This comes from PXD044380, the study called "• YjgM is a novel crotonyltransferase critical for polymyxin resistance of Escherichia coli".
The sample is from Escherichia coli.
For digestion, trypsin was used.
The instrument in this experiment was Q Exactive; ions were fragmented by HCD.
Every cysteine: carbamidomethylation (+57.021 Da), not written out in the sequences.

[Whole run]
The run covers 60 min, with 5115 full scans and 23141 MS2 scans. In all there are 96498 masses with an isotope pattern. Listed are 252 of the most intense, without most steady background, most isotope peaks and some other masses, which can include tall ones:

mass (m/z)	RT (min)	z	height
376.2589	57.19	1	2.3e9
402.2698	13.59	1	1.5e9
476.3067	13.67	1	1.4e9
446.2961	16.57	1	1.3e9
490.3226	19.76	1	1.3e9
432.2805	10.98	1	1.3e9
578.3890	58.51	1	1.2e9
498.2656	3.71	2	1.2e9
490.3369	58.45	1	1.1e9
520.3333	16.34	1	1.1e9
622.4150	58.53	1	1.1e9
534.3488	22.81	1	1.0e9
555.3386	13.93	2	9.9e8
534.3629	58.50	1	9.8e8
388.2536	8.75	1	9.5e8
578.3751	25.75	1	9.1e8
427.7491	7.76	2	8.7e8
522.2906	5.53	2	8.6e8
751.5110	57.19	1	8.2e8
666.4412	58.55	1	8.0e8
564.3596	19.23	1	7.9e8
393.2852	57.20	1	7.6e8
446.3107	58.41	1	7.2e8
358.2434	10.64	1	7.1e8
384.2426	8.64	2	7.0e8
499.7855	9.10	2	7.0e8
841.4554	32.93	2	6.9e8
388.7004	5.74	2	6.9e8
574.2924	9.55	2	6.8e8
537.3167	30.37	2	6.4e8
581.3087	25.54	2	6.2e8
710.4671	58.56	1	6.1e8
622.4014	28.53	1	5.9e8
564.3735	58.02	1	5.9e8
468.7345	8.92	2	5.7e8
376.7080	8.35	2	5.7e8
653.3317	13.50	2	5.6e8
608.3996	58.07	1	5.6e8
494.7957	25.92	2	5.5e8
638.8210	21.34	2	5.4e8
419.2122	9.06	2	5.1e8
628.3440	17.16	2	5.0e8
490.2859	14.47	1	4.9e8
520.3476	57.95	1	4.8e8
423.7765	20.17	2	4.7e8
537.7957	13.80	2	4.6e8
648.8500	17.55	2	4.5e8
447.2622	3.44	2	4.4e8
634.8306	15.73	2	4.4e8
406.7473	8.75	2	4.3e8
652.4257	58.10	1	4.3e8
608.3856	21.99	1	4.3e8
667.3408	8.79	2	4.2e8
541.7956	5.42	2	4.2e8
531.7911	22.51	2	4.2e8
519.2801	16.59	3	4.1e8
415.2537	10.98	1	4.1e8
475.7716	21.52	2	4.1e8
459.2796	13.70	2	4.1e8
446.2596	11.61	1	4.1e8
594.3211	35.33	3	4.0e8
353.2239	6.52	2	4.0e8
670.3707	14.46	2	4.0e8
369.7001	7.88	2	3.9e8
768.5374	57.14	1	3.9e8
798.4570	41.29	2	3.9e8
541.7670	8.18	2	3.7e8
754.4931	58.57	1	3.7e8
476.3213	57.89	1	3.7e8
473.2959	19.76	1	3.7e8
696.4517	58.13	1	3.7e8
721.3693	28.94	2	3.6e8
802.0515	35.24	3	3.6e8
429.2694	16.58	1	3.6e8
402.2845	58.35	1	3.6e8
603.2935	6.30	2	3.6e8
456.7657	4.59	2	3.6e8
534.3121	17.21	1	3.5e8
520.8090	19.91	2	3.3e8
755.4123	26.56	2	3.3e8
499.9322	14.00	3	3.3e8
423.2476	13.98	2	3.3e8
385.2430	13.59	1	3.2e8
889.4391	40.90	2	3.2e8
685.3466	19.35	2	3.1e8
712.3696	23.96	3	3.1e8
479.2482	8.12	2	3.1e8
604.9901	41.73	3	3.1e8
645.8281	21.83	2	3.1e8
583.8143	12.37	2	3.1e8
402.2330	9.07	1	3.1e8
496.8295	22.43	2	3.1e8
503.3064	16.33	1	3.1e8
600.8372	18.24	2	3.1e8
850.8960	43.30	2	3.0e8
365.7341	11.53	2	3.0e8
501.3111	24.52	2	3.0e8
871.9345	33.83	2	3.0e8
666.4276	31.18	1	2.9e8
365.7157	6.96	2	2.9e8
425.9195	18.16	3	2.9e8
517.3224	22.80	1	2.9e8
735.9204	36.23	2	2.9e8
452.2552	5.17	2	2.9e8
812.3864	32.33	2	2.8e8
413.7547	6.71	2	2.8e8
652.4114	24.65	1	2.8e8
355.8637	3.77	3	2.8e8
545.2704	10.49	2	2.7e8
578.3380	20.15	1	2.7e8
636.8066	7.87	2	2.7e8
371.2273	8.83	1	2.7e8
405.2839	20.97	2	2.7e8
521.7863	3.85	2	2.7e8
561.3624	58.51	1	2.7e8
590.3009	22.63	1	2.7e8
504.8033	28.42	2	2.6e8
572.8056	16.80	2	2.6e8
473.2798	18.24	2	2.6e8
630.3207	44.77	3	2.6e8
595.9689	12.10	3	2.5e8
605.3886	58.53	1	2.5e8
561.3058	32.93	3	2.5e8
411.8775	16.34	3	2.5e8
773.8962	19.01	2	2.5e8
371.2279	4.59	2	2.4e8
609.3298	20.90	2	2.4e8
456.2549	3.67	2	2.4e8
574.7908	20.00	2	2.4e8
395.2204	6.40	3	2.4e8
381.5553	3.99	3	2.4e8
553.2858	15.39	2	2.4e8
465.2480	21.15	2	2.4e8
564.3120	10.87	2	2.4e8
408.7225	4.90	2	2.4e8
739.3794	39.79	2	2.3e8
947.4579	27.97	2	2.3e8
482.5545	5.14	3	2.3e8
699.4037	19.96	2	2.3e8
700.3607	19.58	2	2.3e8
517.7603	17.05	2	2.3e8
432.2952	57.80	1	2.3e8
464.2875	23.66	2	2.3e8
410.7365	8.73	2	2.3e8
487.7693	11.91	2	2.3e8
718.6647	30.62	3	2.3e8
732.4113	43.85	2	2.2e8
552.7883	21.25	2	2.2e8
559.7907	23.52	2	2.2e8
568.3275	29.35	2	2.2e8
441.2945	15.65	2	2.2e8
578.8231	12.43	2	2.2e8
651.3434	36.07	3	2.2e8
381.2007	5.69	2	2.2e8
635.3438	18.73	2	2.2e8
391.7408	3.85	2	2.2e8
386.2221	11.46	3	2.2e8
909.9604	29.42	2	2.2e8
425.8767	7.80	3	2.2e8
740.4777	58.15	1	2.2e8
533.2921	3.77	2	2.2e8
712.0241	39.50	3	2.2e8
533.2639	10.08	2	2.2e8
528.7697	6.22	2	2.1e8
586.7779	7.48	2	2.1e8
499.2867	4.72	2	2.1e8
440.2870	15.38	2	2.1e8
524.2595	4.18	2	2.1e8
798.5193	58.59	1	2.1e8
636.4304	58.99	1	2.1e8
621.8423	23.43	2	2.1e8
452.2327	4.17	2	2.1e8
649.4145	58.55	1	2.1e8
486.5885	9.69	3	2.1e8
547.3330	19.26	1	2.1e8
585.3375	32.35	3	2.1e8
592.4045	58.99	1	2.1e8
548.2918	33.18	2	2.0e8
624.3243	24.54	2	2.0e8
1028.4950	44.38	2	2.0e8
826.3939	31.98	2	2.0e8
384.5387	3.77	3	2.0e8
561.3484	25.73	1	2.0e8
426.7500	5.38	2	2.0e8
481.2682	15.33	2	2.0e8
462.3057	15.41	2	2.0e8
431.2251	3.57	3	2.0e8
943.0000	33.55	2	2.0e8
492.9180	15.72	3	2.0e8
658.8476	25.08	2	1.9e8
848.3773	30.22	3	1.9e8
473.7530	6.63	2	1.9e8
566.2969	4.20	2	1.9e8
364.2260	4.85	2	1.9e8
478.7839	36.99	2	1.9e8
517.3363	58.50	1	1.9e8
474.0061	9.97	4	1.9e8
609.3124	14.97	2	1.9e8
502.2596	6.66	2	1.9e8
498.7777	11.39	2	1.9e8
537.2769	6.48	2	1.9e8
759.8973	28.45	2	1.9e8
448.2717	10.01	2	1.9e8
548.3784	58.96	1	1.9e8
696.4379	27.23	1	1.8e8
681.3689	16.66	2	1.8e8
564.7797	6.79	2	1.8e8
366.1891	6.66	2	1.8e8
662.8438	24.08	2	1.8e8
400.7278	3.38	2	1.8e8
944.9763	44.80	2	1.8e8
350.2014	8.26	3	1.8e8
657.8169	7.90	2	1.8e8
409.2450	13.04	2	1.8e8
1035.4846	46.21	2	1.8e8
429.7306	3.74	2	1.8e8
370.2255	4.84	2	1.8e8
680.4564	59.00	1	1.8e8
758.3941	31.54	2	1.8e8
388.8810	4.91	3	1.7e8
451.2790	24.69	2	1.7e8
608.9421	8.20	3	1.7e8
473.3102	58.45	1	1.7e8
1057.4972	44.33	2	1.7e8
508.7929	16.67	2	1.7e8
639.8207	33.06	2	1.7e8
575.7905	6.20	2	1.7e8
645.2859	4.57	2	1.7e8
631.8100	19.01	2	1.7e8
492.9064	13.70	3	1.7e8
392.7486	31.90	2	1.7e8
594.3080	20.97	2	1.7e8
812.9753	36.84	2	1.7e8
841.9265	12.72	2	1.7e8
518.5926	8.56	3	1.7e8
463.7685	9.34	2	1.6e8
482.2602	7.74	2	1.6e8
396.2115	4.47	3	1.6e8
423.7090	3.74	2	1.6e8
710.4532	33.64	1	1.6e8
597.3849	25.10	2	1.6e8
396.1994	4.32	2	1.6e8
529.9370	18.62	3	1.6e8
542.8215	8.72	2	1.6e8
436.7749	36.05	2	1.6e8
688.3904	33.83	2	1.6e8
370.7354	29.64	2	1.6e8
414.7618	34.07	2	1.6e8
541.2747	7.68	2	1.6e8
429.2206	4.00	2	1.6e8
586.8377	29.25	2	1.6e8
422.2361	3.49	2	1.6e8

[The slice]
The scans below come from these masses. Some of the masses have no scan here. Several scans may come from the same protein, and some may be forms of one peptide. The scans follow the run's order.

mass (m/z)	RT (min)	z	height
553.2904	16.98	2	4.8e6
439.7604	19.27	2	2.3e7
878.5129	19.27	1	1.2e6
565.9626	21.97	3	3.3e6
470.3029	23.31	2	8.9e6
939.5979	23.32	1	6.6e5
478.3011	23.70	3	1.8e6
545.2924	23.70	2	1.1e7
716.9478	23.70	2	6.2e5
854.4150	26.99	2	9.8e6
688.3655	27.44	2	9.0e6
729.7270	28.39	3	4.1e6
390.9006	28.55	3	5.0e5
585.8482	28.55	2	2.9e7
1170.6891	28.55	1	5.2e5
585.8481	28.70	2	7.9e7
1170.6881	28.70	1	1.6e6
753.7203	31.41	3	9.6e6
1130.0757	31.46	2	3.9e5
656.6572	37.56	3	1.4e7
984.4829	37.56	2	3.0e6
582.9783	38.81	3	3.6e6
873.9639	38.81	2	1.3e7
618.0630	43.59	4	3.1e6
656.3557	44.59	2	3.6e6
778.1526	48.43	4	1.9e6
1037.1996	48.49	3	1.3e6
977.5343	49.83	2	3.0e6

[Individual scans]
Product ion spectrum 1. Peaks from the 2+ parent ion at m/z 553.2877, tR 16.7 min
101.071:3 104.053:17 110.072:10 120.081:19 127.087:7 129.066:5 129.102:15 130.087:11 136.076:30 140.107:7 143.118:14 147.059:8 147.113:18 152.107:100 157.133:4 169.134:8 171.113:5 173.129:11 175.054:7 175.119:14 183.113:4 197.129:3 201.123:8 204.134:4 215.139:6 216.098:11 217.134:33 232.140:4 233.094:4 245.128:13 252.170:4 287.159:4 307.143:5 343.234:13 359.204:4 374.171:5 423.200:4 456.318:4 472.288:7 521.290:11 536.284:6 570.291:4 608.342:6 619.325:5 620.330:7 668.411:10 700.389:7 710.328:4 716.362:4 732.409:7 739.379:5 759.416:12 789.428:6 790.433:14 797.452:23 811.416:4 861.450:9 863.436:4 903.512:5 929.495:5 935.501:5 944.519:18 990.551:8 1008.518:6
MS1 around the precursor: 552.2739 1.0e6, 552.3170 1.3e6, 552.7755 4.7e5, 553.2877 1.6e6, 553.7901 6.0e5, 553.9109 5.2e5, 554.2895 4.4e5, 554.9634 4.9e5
Interpretation: PFEK(+68.03)LTM(+15.99)R
Confidence: likely, 75%
From: Lysine--tRNA ligase, heat inducible (lysU, P0A8N6) (or a close relative), if the peptide is right
Labelled peaks:
immonium M	104.053
immonium F	120.081
y1	175.119
a2	217.134
b2	245.128
y3-CH4SO	359.204
b3	374.171
y3	423.200
y4-CH4SO	472.288
p-CH4SO^2	521.290
y4	536.284
b4	570.291
y5-CH4SO	668.411
y5	732.409
y6-CH4SO	797.452
y6	861.450
y7-CH4SO	944.519
y7	1008.518

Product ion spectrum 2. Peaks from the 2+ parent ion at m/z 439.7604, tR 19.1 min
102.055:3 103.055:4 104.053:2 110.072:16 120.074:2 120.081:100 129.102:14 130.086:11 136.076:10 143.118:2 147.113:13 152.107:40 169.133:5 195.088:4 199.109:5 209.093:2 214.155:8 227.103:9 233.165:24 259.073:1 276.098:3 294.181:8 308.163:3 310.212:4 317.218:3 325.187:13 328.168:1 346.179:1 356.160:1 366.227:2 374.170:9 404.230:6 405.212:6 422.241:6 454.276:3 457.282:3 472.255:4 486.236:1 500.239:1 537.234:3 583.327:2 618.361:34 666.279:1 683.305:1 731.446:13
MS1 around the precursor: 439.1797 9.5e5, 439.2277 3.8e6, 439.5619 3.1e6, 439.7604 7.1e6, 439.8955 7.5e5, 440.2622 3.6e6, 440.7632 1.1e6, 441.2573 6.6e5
Interpretation: VPQPK(+68.03)NK
Confidence: likely, 80%
From: Integrase (intH, A0A7Z2F5U4), if the peptide is right
Labelled peaks:
y1-H2O	129.102
y1-NH3	130.086
y1	147.113
a2	169.133
b3-NH3	308.163
b3	325.187
b4-H2O	404.230
b4-NH3	405.212
b4	422.241
y3	457.282
b5	618.361

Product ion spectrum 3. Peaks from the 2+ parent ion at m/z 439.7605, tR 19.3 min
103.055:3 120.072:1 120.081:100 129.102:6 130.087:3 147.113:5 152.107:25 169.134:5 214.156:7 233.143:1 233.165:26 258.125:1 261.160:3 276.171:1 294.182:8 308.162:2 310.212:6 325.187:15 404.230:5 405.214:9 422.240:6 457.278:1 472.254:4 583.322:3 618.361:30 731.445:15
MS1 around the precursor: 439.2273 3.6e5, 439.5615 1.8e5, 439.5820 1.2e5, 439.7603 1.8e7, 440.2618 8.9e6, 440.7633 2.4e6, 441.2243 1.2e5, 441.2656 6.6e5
Interpretation: VPQPK(+68.03)NK
Confidence: probable, 90%
From: Integrase (intH, A0A7Z2F5U4)
Labelled peaks:
y1-H2O	129.102
y1-NH3	130.087
y1	147.113
a2	169.134
b3-NH3	308.162
b3	325.187
b4-H2O	404.230
b4-NH3	405.214
b4	422.240
y3	457.278
b5	618.361

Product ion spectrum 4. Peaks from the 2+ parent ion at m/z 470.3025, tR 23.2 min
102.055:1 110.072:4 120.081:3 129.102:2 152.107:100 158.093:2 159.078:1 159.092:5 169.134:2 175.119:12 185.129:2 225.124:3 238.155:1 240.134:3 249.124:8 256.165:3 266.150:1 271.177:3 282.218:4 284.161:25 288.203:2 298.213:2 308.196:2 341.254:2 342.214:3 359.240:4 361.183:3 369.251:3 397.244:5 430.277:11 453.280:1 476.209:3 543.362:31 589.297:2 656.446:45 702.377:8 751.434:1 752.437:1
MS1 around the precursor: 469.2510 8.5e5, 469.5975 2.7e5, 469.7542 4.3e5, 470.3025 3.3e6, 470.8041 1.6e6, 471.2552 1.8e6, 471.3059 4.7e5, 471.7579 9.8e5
Interpretation: SK(+68.03)ILAAIR
Confidence: confident, 99%
From: Lysine--tRNA ligase, heat inducible (lysU, P0A8N6)
Labelled peaks:
y1-NH3	158.093
y1	175.119
int(LA)	185.129
a2	256.165
b2-H2O	266.150
y2-NH3	271.177
b2	284.161
y2	288.203
int(ILA)	298.213
y3-NH3	342.214
y3	359.240
a3	369.251
b3	397.244
y4	430.277
y5	543.362
y6	656.446

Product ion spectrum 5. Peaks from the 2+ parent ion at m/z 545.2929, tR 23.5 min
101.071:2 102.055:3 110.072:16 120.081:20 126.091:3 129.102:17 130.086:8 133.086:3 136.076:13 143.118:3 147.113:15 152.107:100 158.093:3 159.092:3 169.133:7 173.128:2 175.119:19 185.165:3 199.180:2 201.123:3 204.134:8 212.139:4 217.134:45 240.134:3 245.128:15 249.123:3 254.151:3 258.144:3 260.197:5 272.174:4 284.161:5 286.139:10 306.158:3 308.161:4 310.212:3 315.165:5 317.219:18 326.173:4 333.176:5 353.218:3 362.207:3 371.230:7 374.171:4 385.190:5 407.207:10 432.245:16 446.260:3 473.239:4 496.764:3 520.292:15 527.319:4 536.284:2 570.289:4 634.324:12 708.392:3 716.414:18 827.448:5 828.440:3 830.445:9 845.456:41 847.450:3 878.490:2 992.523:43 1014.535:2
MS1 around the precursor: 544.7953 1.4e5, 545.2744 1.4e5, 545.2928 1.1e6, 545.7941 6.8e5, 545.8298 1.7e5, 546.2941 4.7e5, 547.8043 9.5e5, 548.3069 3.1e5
Interpretation: PFEK(+68.03)LTMR
Confidence: probable, 90%
From: Lysine--tRNA ligase, heat inducible (lysU, P0A8N6) (or a close relative)
Labelled peaks:
immonium E	102.055
immonium F	120.081
y1-NH3	158.093
y1	175.119
a2	217.134
b2	245.128
y2	306.158
int(EK(+68.03)-H2O)	308.161
int(K(+68.03)L)	310.212
int(EK(+68.03))	326.173
b3	374.171
y3	407.207
int(FEK(+68.03))	473.239
y7^2	496.764
y4	520.292
p-H2O^2	536.284
b4	570.289
y5	716.414
y6-H2O	827.448
y6	845.456
y7	992.523

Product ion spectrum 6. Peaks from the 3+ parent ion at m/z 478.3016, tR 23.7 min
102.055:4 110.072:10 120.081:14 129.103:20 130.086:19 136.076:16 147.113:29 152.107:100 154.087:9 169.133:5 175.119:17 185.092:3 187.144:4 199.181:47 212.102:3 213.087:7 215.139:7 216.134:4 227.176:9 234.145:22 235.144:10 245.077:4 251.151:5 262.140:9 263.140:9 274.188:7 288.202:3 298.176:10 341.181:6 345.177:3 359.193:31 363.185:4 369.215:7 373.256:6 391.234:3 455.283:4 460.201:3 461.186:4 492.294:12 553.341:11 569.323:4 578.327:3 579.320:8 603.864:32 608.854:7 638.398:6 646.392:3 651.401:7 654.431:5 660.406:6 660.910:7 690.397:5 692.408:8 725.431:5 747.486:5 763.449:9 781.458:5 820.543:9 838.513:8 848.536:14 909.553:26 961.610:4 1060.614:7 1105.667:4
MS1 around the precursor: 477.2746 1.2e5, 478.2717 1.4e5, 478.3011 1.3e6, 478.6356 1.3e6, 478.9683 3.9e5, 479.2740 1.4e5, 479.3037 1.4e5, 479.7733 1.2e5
Interpretation: LLTK(+68.03)ALRPLPDK
Confidence: confident, 99%
From: Lysine--tRNA ligase, heat inducible (lysU, P0A8N6) (or a close relative)
Labelled peaks:
y1-H2O	129.103
y1-NH3	130.086
y1	147.113
a2	199.181
b2	227.176
y2	262.140
y3-H2O	341.181
y3	359.193
int(TK(+68.03)A)	369.215
y8^2	455.283
y9^2	553.341
y10^2	603.864
y11-H2O^2	651.401
y11^2	660.406
y11^2 M+1	660.910
y6	725.431
y7	838.513
y8	909.553
y9	1105.667

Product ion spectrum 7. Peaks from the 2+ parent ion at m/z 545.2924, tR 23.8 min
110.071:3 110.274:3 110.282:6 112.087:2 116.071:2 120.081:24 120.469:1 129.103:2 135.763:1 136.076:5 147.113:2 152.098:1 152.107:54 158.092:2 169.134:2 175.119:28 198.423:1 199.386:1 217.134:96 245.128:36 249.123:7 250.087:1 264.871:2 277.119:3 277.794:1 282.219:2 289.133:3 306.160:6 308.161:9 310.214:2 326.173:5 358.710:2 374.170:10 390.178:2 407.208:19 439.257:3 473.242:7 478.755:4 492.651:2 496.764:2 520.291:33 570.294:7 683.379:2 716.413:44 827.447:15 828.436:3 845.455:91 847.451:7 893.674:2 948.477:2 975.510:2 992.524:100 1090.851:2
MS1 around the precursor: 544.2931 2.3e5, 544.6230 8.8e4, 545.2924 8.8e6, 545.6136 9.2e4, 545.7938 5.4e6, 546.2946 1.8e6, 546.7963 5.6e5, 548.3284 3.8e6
The same precursor as scan 5 and at about the same time. The peaks in common include that scan's y1, y2, y3, y4, y5, y6, y7 and y7^2.
Interpretation: PFEK(+68.03)LTMR
Confidence: probable, 90%
From: Lysine--tRNA ligase, heat inducible (lysU, P0A8N6) (or a close relative)
Labelled peaks:
immonium R-NH3	112.087
immonium F	120.081
y1-NH3	158.092
y1	175.119
a2	217.134
b2	245.128
int(FE-CO)	249.123
int(FE)	277.119
int(K(+68.03)L-CO)	282.219
y2-NH3	289.133
y2	306.160
int(EK(+68.03)-H2O)	308.161
int(K(+68.03)L)	310.214
int(EK(+68.03))	326.173
y5^2	358.710
b3	374.170
y3-NH3	390.178
y3	407.208
int(EK(+68.03)L)	439.257
int(FEK(+68.03))	473.242
y7^2	496.764
y4	520.291
b4	570.294
b5	683.379
y5	716.413
y6-H2O	827.447
y6-NH3	828.436
y6	845.455
y7	992.524

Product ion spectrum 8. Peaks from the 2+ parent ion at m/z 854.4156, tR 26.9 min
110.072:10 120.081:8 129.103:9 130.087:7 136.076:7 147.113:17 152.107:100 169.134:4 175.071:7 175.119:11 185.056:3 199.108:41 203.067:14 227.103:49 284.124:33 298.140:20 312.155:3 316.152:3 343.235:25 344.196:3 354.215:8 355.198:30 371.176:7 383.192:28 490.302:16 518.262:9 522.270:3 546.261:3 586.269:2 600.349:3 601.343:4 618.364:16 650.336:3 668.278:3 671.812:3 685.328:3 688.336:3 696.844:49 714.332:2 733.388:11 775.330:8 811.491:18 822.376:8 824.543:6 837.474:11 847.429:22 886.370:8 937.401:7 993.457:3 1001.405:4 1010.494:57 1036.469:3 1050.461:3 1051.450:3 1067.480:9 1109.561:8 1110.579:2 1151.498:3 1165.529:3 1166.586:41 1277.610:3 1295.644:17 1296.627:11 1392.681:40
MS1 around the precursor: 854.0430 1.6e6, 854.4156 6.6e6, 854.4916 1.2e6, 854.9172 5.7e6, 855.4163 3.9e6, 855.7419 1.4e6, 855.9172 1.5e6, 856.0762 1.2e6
Interpretation: DSLPEGVYNDQFK(+68.03)K
Confidence: confident, 99%
From: Lysine--tRNA ligase, heat inducible (lysU, P0A8N6)
Labelled peaks:
immonium F	120.081
y1-H2O	129.103
y1-NH3	130.087
immonium Y	136.076
y1	147.113
a2	175.071
b2-H2O	185.056
int(PE-CO)	199.108
b2	203.067
int(PE)	227.103
int(PEG)	284.124
b3-H2O	298.140
b3	316.152
y2	343.235
int(FK(+68.03))	344.196
int(PEGV)	383.192
y3	490.302
y4-H2O	600.349
y4-NH3	601.343
y4	618.364
y11-NH3^2	688.336
y11^2	696.844
y5	733.388
y6	847.429
y7-NH3	993.457
y7	1010.494
y8	1109.561
y9	1166.586
y10-H2O	1277.610
y10	1295.644
y11	1392.681

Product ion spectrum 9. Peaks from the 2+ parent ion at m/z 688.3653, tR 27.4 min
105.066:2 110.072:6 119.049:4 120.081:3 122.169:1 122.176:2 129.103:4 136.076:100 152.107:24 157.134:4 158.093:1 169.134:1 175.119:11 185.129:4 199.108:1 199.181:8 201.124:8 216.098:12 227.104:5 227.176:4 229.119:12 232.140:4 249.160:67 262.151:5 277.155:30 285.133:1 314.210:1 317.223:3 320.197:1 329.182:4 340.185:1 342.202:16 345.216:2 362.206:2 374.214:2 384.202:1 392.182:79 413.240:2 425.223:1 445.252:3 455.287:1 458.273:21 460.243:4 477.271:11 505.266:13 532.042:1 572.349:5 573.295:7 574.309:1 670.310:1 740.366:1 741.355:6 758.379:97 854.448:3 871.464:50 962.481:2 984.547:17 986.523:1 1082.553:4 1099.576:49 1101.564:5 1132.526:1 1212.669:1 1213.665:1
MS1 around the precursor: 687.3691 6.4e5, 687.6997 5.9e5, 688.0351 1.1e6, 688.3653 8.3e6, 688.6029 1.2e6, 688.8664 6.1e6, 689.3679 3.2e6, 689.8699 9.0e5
Interpretation: YLDLIANDK(+68.03)SR
Confidence: confident, 99%
From: Lysine--tRNA ligase, heat inducible (lysU, P0A8N6)
Labelled peaks:
immonium Y	136.076
int(IA-CO)	157.134
y1-NH3	158.093
y1	175.119
int(IA)	185.129
int(LI-CO)	199.181
int(LD-CO)	201.124
int(LI)	227.176
int(LD)	229.119
a2	249.160
y2	262.151
b2	277.155
int(LDL)	342.202
b3	392.182
int(DLIA)	413.240
int(LDLI)	455.287
y3	458.273
a4	477.271
b4	505.266
y4	573.295
y5-NH3	670.310
y6-H2O	740.366
y6-NH3	741.355
y6	758.379
y7	871.464
y8	984.547
y9-NH3	1082.553
y9	1099.576
y10	1212.669
y10 M+1	1213.665

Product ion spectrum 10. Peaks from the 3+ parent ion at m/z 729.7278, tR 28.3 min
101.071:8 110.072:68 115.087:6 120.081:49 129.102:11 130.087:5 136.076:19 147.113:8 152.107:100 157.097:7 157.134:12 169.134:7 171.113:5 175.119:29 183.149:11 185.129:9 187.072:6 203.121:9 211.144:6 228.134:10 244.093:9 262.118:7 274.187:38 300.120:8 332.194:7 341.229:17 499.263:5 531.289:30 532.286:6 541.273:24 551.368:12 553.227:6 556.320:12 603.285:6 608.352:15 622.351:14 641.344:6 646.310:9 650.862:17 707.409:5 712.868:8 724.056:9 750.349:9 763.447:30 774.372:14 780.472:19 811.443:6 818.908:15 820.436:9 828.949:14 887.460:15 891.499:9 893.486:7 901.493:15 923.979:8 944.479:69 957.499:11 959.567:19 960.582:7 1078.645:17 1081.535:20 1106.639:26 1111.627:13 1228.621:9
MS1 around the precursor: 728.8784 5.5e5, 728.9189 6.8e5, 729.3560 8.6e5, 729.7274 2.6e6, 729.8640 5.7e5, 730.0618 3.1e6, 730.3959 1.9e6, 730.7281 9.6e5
Interpretation: ALRPLPDK(+68.03)FHGLQDQEVR
Confidence: confident, 99%
From: Lysine--tRNA ligase, heat inducible (lysU, P0A8N6)
Labelled peaks:
immonium Q	101.071
immonium H	110.072
immonium F	120.081
a2	157.134
int(GL)	171.113
y1	175.119
int(PL-CO)	183.149
b2	185.129
int(PL)	211.144
int(QD)	244.093
y2	274.187
b3	341.229
y4	531.289
y9^2	541.273
b5	551.368
b10^2	622.351
y5	646.310
b11^2	650.862
b12^2	707.409
y11^2	712.868
p-NH3^3	724.056
b7	763.447
y6	774.372
y13^2	818.908
b14-NH3^2	820.436
b14^2	828.949
y7	887.460
y15^2	923.979
y8	944.479
b16^2	957.499
b8	959.567
a9	1078.645
y9	1081.535
b9	1106.639

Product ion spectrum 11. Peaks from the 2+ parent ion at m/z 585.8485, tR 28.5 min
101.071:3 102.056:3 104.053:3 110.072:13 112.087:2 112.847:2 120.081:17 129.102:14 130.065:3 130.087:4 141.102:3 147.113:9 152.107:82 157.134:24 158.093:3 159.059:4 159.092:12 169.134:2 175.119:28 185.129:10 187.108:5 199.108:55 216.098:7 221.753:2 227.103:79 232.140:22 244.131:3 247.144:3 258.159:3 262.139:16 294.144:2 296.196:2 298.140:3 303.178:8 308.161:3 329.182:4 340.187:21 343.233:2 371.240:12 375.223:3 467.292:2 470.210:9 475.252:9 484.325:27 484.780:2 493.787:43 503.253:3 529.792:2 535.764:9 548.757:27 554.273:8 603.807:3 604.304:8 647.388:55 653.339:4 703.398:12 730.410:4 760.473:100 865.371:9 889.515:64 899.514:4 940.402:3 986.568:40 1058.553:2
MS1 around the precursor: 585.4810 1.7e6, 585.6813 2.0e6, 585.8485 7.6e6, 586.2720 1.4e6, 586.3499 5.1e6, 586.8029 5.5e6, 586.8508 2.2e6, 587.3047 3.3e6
Interpretation: IAPELYLK(+68.03)R
Confidence: confident, 99%
From: Lysine--tRNA ligase, heat inducible (lysU, P0A8N6) (or a close relative)
Labelled peaks:
immonium E	102.056
immonium R-NH3	112.087
a2	157.134
y1-NH3	158.093
y1	175.119
b2	185.129
int(PE-CO)	199.108
int(PE)	227.103
int(APE)	298.140
int(PEL)	340.187
y2	371.240
y3	484.325
y7-H2O^2	484.780
y7^2	493.787
int(PELY)	503.253
y4	647.388
y5	760.473
y6	889.515
y7	986.568

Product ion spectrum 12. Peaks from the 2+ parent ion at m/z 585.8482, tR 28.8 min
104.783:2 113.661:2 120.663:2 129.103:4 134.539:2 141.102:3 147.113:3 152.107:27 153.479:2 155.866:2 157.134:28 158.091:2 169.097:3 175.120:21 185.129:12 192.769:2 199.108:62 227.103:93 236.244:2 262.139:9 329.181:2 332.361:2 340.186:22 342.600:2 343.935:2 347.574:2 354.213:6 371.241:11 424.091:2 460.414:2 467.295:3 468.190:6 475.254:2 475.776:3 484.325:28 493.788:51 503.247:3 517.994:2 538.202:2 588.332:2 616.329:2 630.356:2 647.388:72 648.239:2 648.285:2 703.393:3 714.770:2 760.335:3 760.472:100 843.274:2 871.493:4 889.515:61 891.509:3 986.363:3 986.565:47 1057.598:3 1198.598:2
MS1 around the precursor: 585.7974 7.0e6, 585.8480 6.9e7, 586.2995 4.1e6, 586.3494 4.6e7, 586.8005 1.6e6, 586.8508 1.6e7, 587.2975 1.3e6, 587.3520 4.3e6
Same precursor as scan 11 and at about the same time. Recurring here: that scan's y1, y2, y3, y4, y5, y6, y7 and y7^2.
Interpretation: IAPELYLK(+68.03)R
Confidence: confident, 99%
From: Lysine--tRNA ligase, heat inducible (lysU, P0A8N6) (or a close relative)
Labelled peaks:
int(AP-CO)	141.102
a2	157.134
y1-NH3	158.091
int(AP)	169.097
y1	175.120
b2	185.129
int(PE-CO)	199.108
int(PE)	227.103
int(PEL)	340.186
y2-NH3	354.213
y2	371.241
y3-NH3	467.295
y3	484.325
y7^2	493.788
int(PELY)	503.247
y4-NH3	630.356
y4	647.388
y5	760.472
y6	889.515
y7	986.565
y8	1057.598

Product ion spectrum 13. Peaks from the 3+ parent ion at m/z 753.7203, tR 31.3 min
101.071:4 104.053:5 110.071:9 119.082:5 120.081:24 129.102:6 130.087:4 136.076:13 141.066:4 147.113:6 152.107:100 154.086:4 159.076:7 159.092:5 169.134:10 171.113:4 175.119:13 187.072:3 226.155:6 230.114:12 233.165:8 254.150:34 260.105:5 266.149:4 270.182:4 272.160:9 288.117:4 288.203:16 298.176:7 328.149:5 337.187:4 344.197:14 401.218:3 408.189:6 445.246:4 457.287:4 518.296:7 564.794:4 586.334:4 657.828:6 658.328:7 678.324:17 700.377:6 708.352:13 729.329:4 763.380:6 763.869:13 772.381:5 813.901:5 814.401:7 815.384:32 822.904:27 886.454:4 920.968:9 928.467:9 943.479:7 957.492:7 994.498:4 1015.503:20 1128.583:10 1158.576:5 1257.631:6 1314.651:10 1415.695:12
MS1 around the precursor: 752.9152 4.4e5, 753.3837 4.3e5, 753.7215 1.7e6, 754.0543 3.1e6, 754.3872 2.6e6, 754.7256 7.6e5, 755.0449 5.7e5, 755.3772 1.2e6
Interpretation: GTLFK(+68.03)TQTGELSIHCTELR
Confidence: confident, 99%
From: Lysine--tRNA ligase, heat inducible (lysU, P0A8N6)
Labelled peaks:
immonium Q	101.071
immonium H	110.071
immonium F	120.081
b2-H2O	141.066
b2	159.076
y1	175.119
int(GE)	187.072
int(TQ)	230.114
b3-H2O	254.150
int(K(+68.03)T-CO)	270.182
b3	272.160
int(TGE)	288.117
y2	288.203
int(K(+68.03)T)	298.176
int(FK(+68.03))	344.197
b4-H2O	401.218
int(FK(+68.03)T)	445.246
y4	518.296
y9^2	564.794
y11^2	657.828
y11^2 M+1	658.328
y5	678.324
y12^2	708.352
y13-H2O^2	763.380
y13-NH3^2	763.869
y13^2	772.381
y14-H2O^2	813.901
y14-H2O^2 M+1	814.401
y6	815.384
y14^2	822.904
y15^2	920.968
y7	928.467
y16^2	994.498
y8	1015.503
y9	1128.583
y10	1257.631
y11	1314.651
y12	1415.695

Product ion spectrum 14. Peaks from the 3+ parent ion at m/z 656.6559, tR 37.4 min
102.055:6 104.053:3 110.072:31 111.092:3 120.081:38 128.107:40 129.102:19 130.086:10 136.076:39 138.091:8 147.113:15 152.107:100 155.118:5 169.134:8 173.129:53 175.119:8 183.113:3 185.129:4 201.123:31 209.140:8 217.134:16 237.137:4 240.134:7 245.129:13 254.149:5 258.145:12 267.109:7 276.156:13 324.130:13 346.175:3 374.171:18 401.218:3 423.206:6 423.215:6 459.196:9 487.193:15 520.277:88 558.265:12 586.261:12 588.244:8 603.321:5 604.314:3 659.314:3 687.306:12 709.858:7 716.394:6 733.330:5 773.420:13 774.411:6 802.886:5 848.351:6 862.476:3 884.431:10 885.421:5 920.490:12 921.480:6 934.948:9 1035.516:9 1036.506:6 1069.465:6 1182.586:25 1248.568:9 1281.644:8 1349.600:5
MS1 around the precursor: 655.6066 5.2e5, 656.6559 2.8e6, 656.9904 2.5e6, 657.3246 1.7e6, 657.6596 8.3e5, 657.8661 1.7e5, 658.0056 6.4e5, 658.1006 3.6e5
Interpretation: VTYGEHVFDFGK(+68.03)PFEK
Confidence: confident, 99%
From: Lysine--tRNA ligase, heat inducible (lysU, P0A8N6)
Labelled peaks:
immonium E	102.055
immonium H	110.072
immonium F	120.081
y1-H2O	129.102
y1-NH3	130.086
immonium Y	136.076
y1	147.113
a2	173.129
b2-H2O	183.113
b2	201.123
int(HV-CO)	209.140
int(PF-CO)	217.134
int(HV)	237.137
int(PF)	245.129
int(GK(+68.03))	254.149
y2-H2O	258.145
int(EH)	267.109
y2	276.156
int(GEH)	324.130
b3-H2O	346.175
int(PFE)	374.171
int(FGK(+68.03))	401.218
int(YGEH)	487.193
y4	520.277
a6	659.314
b6	687.306
y11^2	709.858
y5	716.394
y6	773.420
y13^2	802.886
y14^2	884.431
y7	920.490
y15^2	934.948
y8	1035.516
y9	1182.586
y10	1281.644

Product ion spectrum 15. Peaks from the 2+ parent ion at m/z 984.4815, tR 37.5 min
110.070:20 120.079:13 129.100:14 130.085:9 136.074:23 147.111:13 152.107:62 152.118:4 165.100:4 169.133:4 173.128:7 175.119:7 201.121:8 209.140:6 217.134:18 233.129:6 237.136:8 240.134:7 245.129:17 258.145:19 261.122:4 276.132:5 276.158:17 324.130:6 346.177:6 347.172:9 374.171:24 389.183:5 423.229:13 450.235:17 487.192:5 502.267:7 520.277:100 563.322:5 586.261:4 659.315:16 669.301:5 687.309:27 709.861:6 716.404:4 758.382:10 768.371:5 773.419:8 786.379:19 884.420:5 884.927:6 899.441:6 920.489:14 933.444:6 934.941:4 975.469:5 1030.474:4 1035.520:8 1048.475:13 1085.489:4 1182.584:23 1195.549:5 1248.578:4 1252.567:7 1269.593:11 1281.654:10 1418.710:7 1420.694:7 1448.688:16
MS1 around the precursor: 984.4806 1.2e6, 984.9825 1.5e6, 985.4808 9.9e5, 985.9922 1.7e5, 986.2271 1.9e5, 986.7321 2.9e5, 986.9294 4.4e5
Same neutral mass as scan 14, in a different charge state and at about the same time. The peaks in common include that scan's y6, y7, y8, y9, y10, y11^2, y14^2 and y15^2.
Interpretation: VTYGEHVFDFGK(+68.03)PFEK
Confidence: confident, 99%
From: Lysine--tRNA ligase, heat inducible (lysU, P0A8N6)
Labelled peaks:
immonium H	110.070
immonium F	120.079
y1-NH3	130.085
immonium Y	136.074
y1	147.111
a2	173.128
b2	201.121
int(HV-CO)	209.140
int(PF-CO)	217.134
int(HV)	237.136
int(PF)	245.129
y2-H2O	258.145
y2	276.158
int(GEH)	324.130
b3-H2O	346.177
int(PFE)	374.171
y3	423.229
int(YGEH)	487.192
y4-H2O	502.267
y4	520.277
a6	659.315
b6-H2O	669.301
b6	687.309
y11^2	709.861
y5	716.404
a7	758.382
b7-H2O	768.371
y6	773.419
b7	786.379
y14^2	884.420
y14^2 M+1	884.927
y7	920.489
b8	933.444
y15^2	934.941
p-H2O^2	975.469
b9-H2O	1030.474
y8	1035.520
b9	1048.475
y9	1182.584
b10	1195.549
b11	1252.567
y10	1281.654
y11	1418.710
a12	1420.694
b12	1448.688

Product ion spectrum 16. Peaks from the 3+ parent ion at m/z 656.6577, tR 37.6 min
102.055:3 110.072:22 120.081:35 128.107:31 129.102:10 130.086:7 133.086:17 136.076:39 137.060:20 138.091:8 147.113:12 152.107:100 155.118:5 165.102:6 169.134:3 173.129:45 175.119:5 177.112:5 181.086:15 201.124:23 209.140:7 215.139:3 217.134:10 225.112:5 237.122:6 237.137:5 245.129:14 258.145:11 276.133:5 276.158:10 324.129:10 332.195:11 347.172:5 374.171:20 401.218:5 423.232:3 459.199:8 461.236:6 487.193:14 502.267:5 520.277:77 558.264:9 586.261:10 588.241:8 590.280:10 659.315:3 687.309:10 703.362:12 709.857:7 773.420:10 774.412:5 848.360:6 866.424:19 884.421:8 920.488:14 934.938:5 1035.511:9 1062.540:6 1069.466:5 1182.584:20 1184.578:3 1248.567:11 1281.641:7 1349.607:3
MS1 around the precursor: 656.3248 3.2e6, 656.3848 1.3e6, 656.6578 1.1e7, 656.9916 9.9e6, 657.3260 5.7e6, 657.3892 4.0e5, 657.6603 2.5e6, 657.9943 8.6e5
The same neutral mass as scan 15, in a different charge state and at about the same time. Recurring here: that scan's y6, y7, y8, y9, y10, y11^2, y14^2 and y15^2.
Interpretation: VTYGEHVFDFGK(+68.03)PFEK
Confidence: confident, 99%
From: Lysine--tRNA ligase, heat inducible (lysU, P0A8N6)
Labelled peaks:
immonium E	102.055
immonium H	110.072
immonium F	120.081
y1-H2O	129.102
y1-NH3	130.086
immonium Y	136.076
y1	147.113
a2	173.129
b2	201.124
int(PF-CO)	217.134
int(PF)	245.129
y2-H2O	258.145
y2	276.158
int(GEH)	324.129
int(PFE)	374.171
int(FGK(+68.03))	401.218
int(YGEH)	487.193
y4-H2O	502.267
y4	520.277
a6	659.315
b6	687.309
y11^2	709.857
y6	773.420
y14^2	884.421
y7	920.488
y15^2	934.938
y8	1035.511
y9	1182.584
y10	1281.641

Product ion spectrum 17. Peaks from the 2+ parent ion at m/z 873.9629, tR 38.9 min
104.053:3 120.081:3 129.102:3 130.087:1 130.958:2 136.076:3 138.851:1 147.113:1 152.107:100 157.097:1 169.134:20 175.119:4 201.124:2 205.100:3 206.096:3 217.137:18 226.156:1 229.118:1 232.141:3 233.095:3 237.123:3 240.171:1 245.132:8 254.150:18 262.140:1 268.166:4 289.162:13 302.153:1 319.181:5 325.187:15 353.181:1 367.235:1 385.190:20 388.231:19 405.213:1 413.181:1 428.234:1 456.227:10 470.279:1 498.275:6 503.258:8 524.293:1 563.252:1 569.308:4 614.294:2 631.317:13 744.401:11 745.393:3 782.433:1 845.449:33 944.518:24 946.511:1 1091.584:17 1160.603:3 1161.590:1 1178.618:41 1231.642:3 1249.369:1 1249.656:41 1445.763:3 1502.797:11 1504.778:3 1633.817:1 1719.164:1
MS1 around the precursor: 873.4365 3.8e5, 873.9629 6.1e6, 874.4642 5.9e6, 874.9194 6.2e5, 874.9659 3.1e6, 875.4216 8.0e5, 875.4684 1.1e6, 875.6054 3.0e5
Interpretation: IMGK(+68.03)ASFVTLQDVGGR
Confidence: confident, 99%
From: Lysine--tRNA ligase, heat inducible (lysU, P0A8N6) (or a close relative)
Labelled peaks:
immonium M	104.053
immonium F	120.081
int(VG-CO)	129.102
int(VG)	157.097
y1	175.119
int(VT)	201.124
a2	217.137
int(GK(+68.03)-CO)	226.156
y2	232.141
int(K(+68.03)A-CO)	240.171
b2	245.132
int(GK(+68.03))	254.150
int(K(+68.03)A)	268.166
y3	289.162
b3	302.153
int(GK(+68.03)A)	325.187
int(MGK(+68.03))	385.190
y4	388.231
int(ASFV)	405.213
int(MGK(+68.03)A)	456.227
a4	470.279
b4	498.275
y5	503.258
b5	569.308
y6-NH3	614.294
y6	631.317
y7	744.401
y8	845.449
y9	944.518
y10	1091.584
y11-H2O	1160.603
y11-NH3	1161.590
y11	1178.618
y12-H2O	1231.642
y12	1249.656
y13	1445.763
y14	1502.797

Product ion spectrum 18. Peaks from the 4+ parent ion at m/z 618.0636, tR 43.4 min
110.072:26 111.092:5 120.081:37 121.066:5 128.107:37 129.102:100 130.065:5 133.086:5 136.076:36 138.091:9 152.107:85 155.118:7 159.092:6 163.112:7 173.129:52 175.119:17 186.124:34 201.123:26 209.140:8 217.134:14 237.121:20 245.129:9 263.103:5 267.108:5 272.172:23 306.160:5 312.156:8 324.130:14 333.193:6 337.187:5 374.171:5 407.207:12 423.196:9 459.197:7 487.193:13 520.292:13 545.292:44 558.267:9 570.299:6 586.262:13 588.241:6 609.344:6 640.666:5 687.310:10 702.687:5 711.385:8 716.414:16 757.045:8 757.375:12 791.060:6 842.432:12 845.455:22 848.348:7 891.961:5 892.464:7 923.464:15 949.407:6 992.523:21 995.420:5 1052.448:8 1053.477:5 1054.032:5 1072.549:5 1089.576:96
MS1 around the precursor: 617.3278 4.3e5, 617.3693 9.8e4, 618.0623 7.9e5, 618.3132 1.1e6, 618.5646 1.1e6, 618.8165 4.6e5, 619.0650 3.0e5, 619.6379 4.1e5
Relative to scan 5, this peptide measures about 1379.65 Da heavier. The peaks in common include scan 5's y1, y2, y3, y4, y5, y6 and y7.
Interpretation: VTYGEHVFDFGKPFEK(+68.03)LTMR
Confidence: confident, 99%
From: Lysine--tRNA ligase, heat inducible (lysU, P0A8N6)
Labelled peaks:
immonium H	110.072
immonium F	120.081
immonium Y	136.076
a2	173.129
y1	175.119
int(GK)	186.124
b2	201.123
int(PF-CO)	217.134
int(PF)	245.129
int(FD)	263.103
int(EH)	267.108
y2	306.160
int(GEH)	324.130
int(FGK)	333.193
int(PFE)	374.171
y3	407.207
int(GEHV)	423.196
int(YGEH)	487.193
y4	520.292
y8^2	545.292
y9^2	609.344
y15^3	640.666
b6	687.310
y17^3	702.687
y11^2	711.385
y5	716.414
y18^3	757.045
y18^3 M+1	757.375
y13^2	842.432
y6	845.455
y14^2	891.961
y14^2 M+1	892.464
y7	992.523
y8-NH3	1072.549
y8	1089.576

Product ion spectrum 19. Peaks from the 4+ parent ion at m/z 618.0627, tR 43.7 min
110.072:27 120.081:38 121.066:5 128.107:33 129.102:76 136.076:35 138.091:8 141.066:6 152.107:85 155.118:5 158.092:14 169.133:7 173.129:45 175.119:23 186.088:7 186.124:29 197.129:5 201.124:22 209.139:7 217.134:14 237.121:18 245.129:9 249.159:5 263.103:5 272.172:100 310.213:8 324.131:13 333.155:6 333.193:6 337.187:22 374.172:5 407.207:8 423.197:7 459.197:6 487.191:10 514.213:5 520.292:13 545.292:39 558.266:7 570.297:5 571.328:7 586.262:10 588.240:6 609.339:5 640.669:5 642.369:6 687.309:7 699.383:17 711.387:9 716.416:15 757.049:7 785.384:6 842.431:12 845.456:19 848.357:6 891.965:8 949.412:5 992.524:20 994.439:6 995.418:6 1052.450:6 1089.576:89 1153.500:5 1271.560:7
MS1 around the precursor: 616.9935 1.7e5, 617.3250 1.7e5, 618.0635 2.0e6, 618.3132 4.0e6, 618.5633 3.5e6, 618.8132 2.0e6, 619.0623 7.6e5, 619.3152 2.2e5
Same precursor as scan 18 and at about the same time. Recurring here: scan 18's y8, y8^2, y9^2, y11^2, y13^2, y14^2, y15^3 and y18^3.
Interpretation: VTYGEHVFDFGKPFEK(+68.03)LTMR
Confidence: confident, 99%
From: Lysine--tRNA ligase, heat inducible (lysU, P0A8N6)
Labelled peaks:
immonium H	110.072
immonium F	120.081
immonium Y	136.076
y1-NH3	158.092
a2	173.129
y1	175.119
int(GK)	186.124
b2	201.124
int(PF-CO)	217.134
int(PF)	245.129
int(FD)	263.103
int(K(+68.03)L)	310.213
int(GEH)	324.131
int(FGK)	333.193
int(PFE)	374.172
y3	407.207
int(GEHV)	423.197
int(YGEH)	487.191
y4	520.292
y8^2	545.292
y9^2	609.339
y15^3	640.669
b6	687.309
y5-NH3	699.383
y11^2	711.387
y5	716.416
y18^3	757.049
y13^2	842.431
y6	845.456
y14^2	891.965
y7	992.524
y8	1089.576

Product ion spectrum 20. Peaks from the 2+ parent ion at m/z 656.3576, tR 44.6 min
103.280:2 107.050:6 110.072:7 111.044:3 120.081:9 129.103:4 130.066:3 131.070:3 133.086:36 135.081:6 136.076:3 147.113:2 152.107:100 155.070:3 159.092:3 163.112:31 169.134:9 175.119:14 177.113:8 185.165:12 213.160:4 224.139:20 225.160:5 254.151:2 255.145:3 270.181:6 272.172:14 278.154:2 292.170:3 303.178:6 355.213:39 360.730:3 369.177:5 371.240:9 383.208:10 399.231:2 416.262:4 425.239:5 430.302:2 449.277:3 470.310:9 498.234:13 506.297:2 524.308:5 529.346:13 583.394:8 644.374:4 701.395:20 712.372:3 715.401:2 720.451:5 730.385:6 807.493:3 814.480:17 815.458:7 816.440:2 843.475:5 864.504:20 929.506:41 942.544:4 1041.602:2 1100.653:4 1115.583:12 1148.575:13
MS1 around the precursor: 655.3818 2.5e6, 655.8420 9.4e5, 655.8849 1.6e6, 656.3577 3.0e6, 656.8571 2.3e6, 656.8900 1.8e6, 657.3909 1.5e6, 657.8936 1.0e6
Interpretation: K(+68.03)WDLGDIIGAR
Confidence: confident, 99%
From: Lysine--tRNA ligase, heat inducible (lysU, P0A8N6)
Labelled peaks:
immonium W	159.092
a1	169.134
y1	175.119
y3	303.178
a2	355.213
b2	383.208
y4-NH3	399.231
y4	416.262
b3	498.234
y5	529.346
y6	644.374
y7	701.395
y8	814.480
y9	929.506
y10	1115.583

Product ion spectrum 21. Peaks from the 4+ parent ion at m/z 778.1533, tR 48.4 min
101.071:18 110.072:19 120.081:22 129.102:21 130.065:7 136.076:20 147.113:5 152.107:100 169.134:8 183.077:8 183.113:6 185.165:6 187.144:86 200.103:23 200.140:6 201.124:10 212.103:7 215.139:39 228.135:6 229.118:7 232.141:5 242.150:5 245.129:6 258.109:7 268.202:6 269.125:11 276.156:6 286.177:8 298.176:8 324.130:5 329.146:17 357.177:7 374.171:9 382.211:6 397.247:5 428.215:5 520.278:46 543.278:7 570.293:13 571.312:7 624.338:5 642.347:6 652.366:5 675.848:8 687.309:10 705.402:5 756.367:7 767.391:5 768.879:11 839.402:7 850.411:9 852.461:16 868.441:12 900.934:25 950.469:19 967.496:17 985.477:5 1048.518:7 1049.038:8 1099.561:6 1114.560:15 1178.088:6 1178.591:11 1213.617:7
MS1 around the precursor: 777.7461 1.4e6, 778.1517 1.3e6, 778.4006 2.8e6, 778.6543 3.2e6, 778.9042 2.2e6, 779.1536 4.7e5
Against scan 16, the neutral mass is about 1141.63 Da heavier. The peaks in common include that scan's y1, y2 and y4.
Interpretation: TLAQEVLGTTK(+68.03)VTYGEHVFDFGKPFEK
Confidence: confident, 99%
From: Lysine--tRNA ligase, heat inducible (lysU, P0A8N6)
Labelled peaks:
immonium Q	101.071
immonium H	110.072
immonium F	120.081
y1-H2O	129.102
immonium Y	136.076
y1	147.113
int(VT-H2O)	183.113
a2	187.144
int(AQ)	200.103
int(VT)	201.124
b2	215.139
int(EV)	229.118
int(PF)	245.129
int(QE)	258.109
y2	276.156
b3	286.177
int(TK(+68.03))	298.176
int(GEH)	324.130
int(AQE)	329.146
int(QEV)	357.177
int(PFE)	374.171
int(TK(+68.03)V)	397.247
int(AQEV)	428.215
y4	520.278
b5	543.278
b6-H2O	624.338
b6	642.347
y11^2	675.848
y13^2	768.879
y14^2	850.411
y7	852.461
y15^2	900.934
y16^2	950.469
y8	967.496
y9	1114.560
y20^2	1178.088
y20^2 M+1	1178.591
y10	1213.617

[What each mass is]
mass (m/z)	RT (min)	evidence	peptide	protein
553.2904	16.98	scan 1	PFEK(+68.03)LTM(+15.99)R (uncertain)	lysU (or a close relative), if the peptide is right
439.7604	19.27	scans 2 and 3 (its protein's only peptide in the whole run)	VPQPK(+68.03)NK	intH (rests on one peptide)
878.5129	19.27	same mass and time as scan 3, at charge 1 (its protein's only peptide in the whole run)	VPQPK(+68.03)NK	intH (rests on one peptide)
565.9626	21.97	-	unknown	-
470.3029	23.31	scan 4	SK(+68.03)ILAAIR	lysU
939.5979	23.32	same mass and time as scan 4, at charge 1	SK(+68.03)ILAAIR	lysU
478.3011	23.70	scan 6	LLTK(+68.03)ALRPLPDK	lysU (or a close relative)
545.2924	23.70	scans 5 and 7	PFEK(+68.03)LTMR	lysU (or a close relative)
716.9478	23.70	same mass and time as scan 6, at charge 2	LLTK(+68.03)ALRPLPDK	lysU (or a close relative)
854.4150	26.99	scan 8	DSLPEGVYNDQFK(+68.03)K	lysU
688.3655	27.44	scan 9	YLDLIANDK(+68.03)SR	lysU
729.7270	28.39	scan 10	ALRPLPDK(+68.03)FHGLQDQEVR	lysU
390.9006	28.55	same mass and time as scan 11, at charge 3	IAPELYLK(+68.03)R	lysU (or a close relative)
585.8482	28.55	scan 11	IAPELYLK(+68.03)R	lysU (or a close relative)
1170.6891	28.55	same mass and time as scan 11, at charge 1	IAPELYLK(+68.03)R	lysU (or a close relative)
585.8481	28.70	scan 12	IAPELYLK(+68.03)R	lysU (or a close relative)
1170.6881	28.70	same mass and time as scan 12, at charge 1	IAPELYLK(+68.03)R	lysU (or a close relative)
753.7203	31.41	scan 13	GTLFK(+68.03)TQTGELSIHCTELR	lysU
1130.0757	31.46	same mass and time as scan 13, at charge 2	GTLFK(+68.03)TQTGELSIHCTELR	lysU
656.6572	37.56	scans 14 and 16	VTYGEHVFDFGK(+68.03)PFEK	lysU
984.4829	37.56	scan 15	VTYGEHVFDFGK(+68.03)PFEK	lysU
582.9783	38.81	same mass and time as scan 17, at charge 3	IMGK(+68.03)ASFVTLQDVGGR	lysU (or a close relative)
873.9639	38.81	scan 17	IMGK(+68.03)ASFVTLQDVGGR	lysU (or a close relative)
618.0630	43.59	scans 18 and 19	VTYGEHVFDFGKPFEK(+68.03)LTMR	lysU
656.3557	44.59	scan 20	K(+68.03)WDLGDIIGAR	lysU
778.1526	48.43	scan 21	TLAQEVLGTTK(+68.03)VTYGEHVFDFGKPFEK	lysU
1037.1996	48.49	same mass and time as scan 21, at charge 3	TLAQEVLGTTK(+68.03)VTYGEHVFDFGKPFEK	lysU
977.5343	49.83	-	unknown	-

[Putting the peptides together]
- Scans 4, 5, 6, 7, 8, 9, 10, 11, 12, 13, 14, 15, 16, 17, 18, 19, 20 and 21: 13 peptides of Lysine--tRNA ligase, heat inducible (lysU, P0A8N6). These scans cover residues 79-94, 102-166, 171-181, 188-195, 238-246 and 300-330 of its 505 residues. 4 of the peptides could also come from a close relative. Scan 1 may belong here too.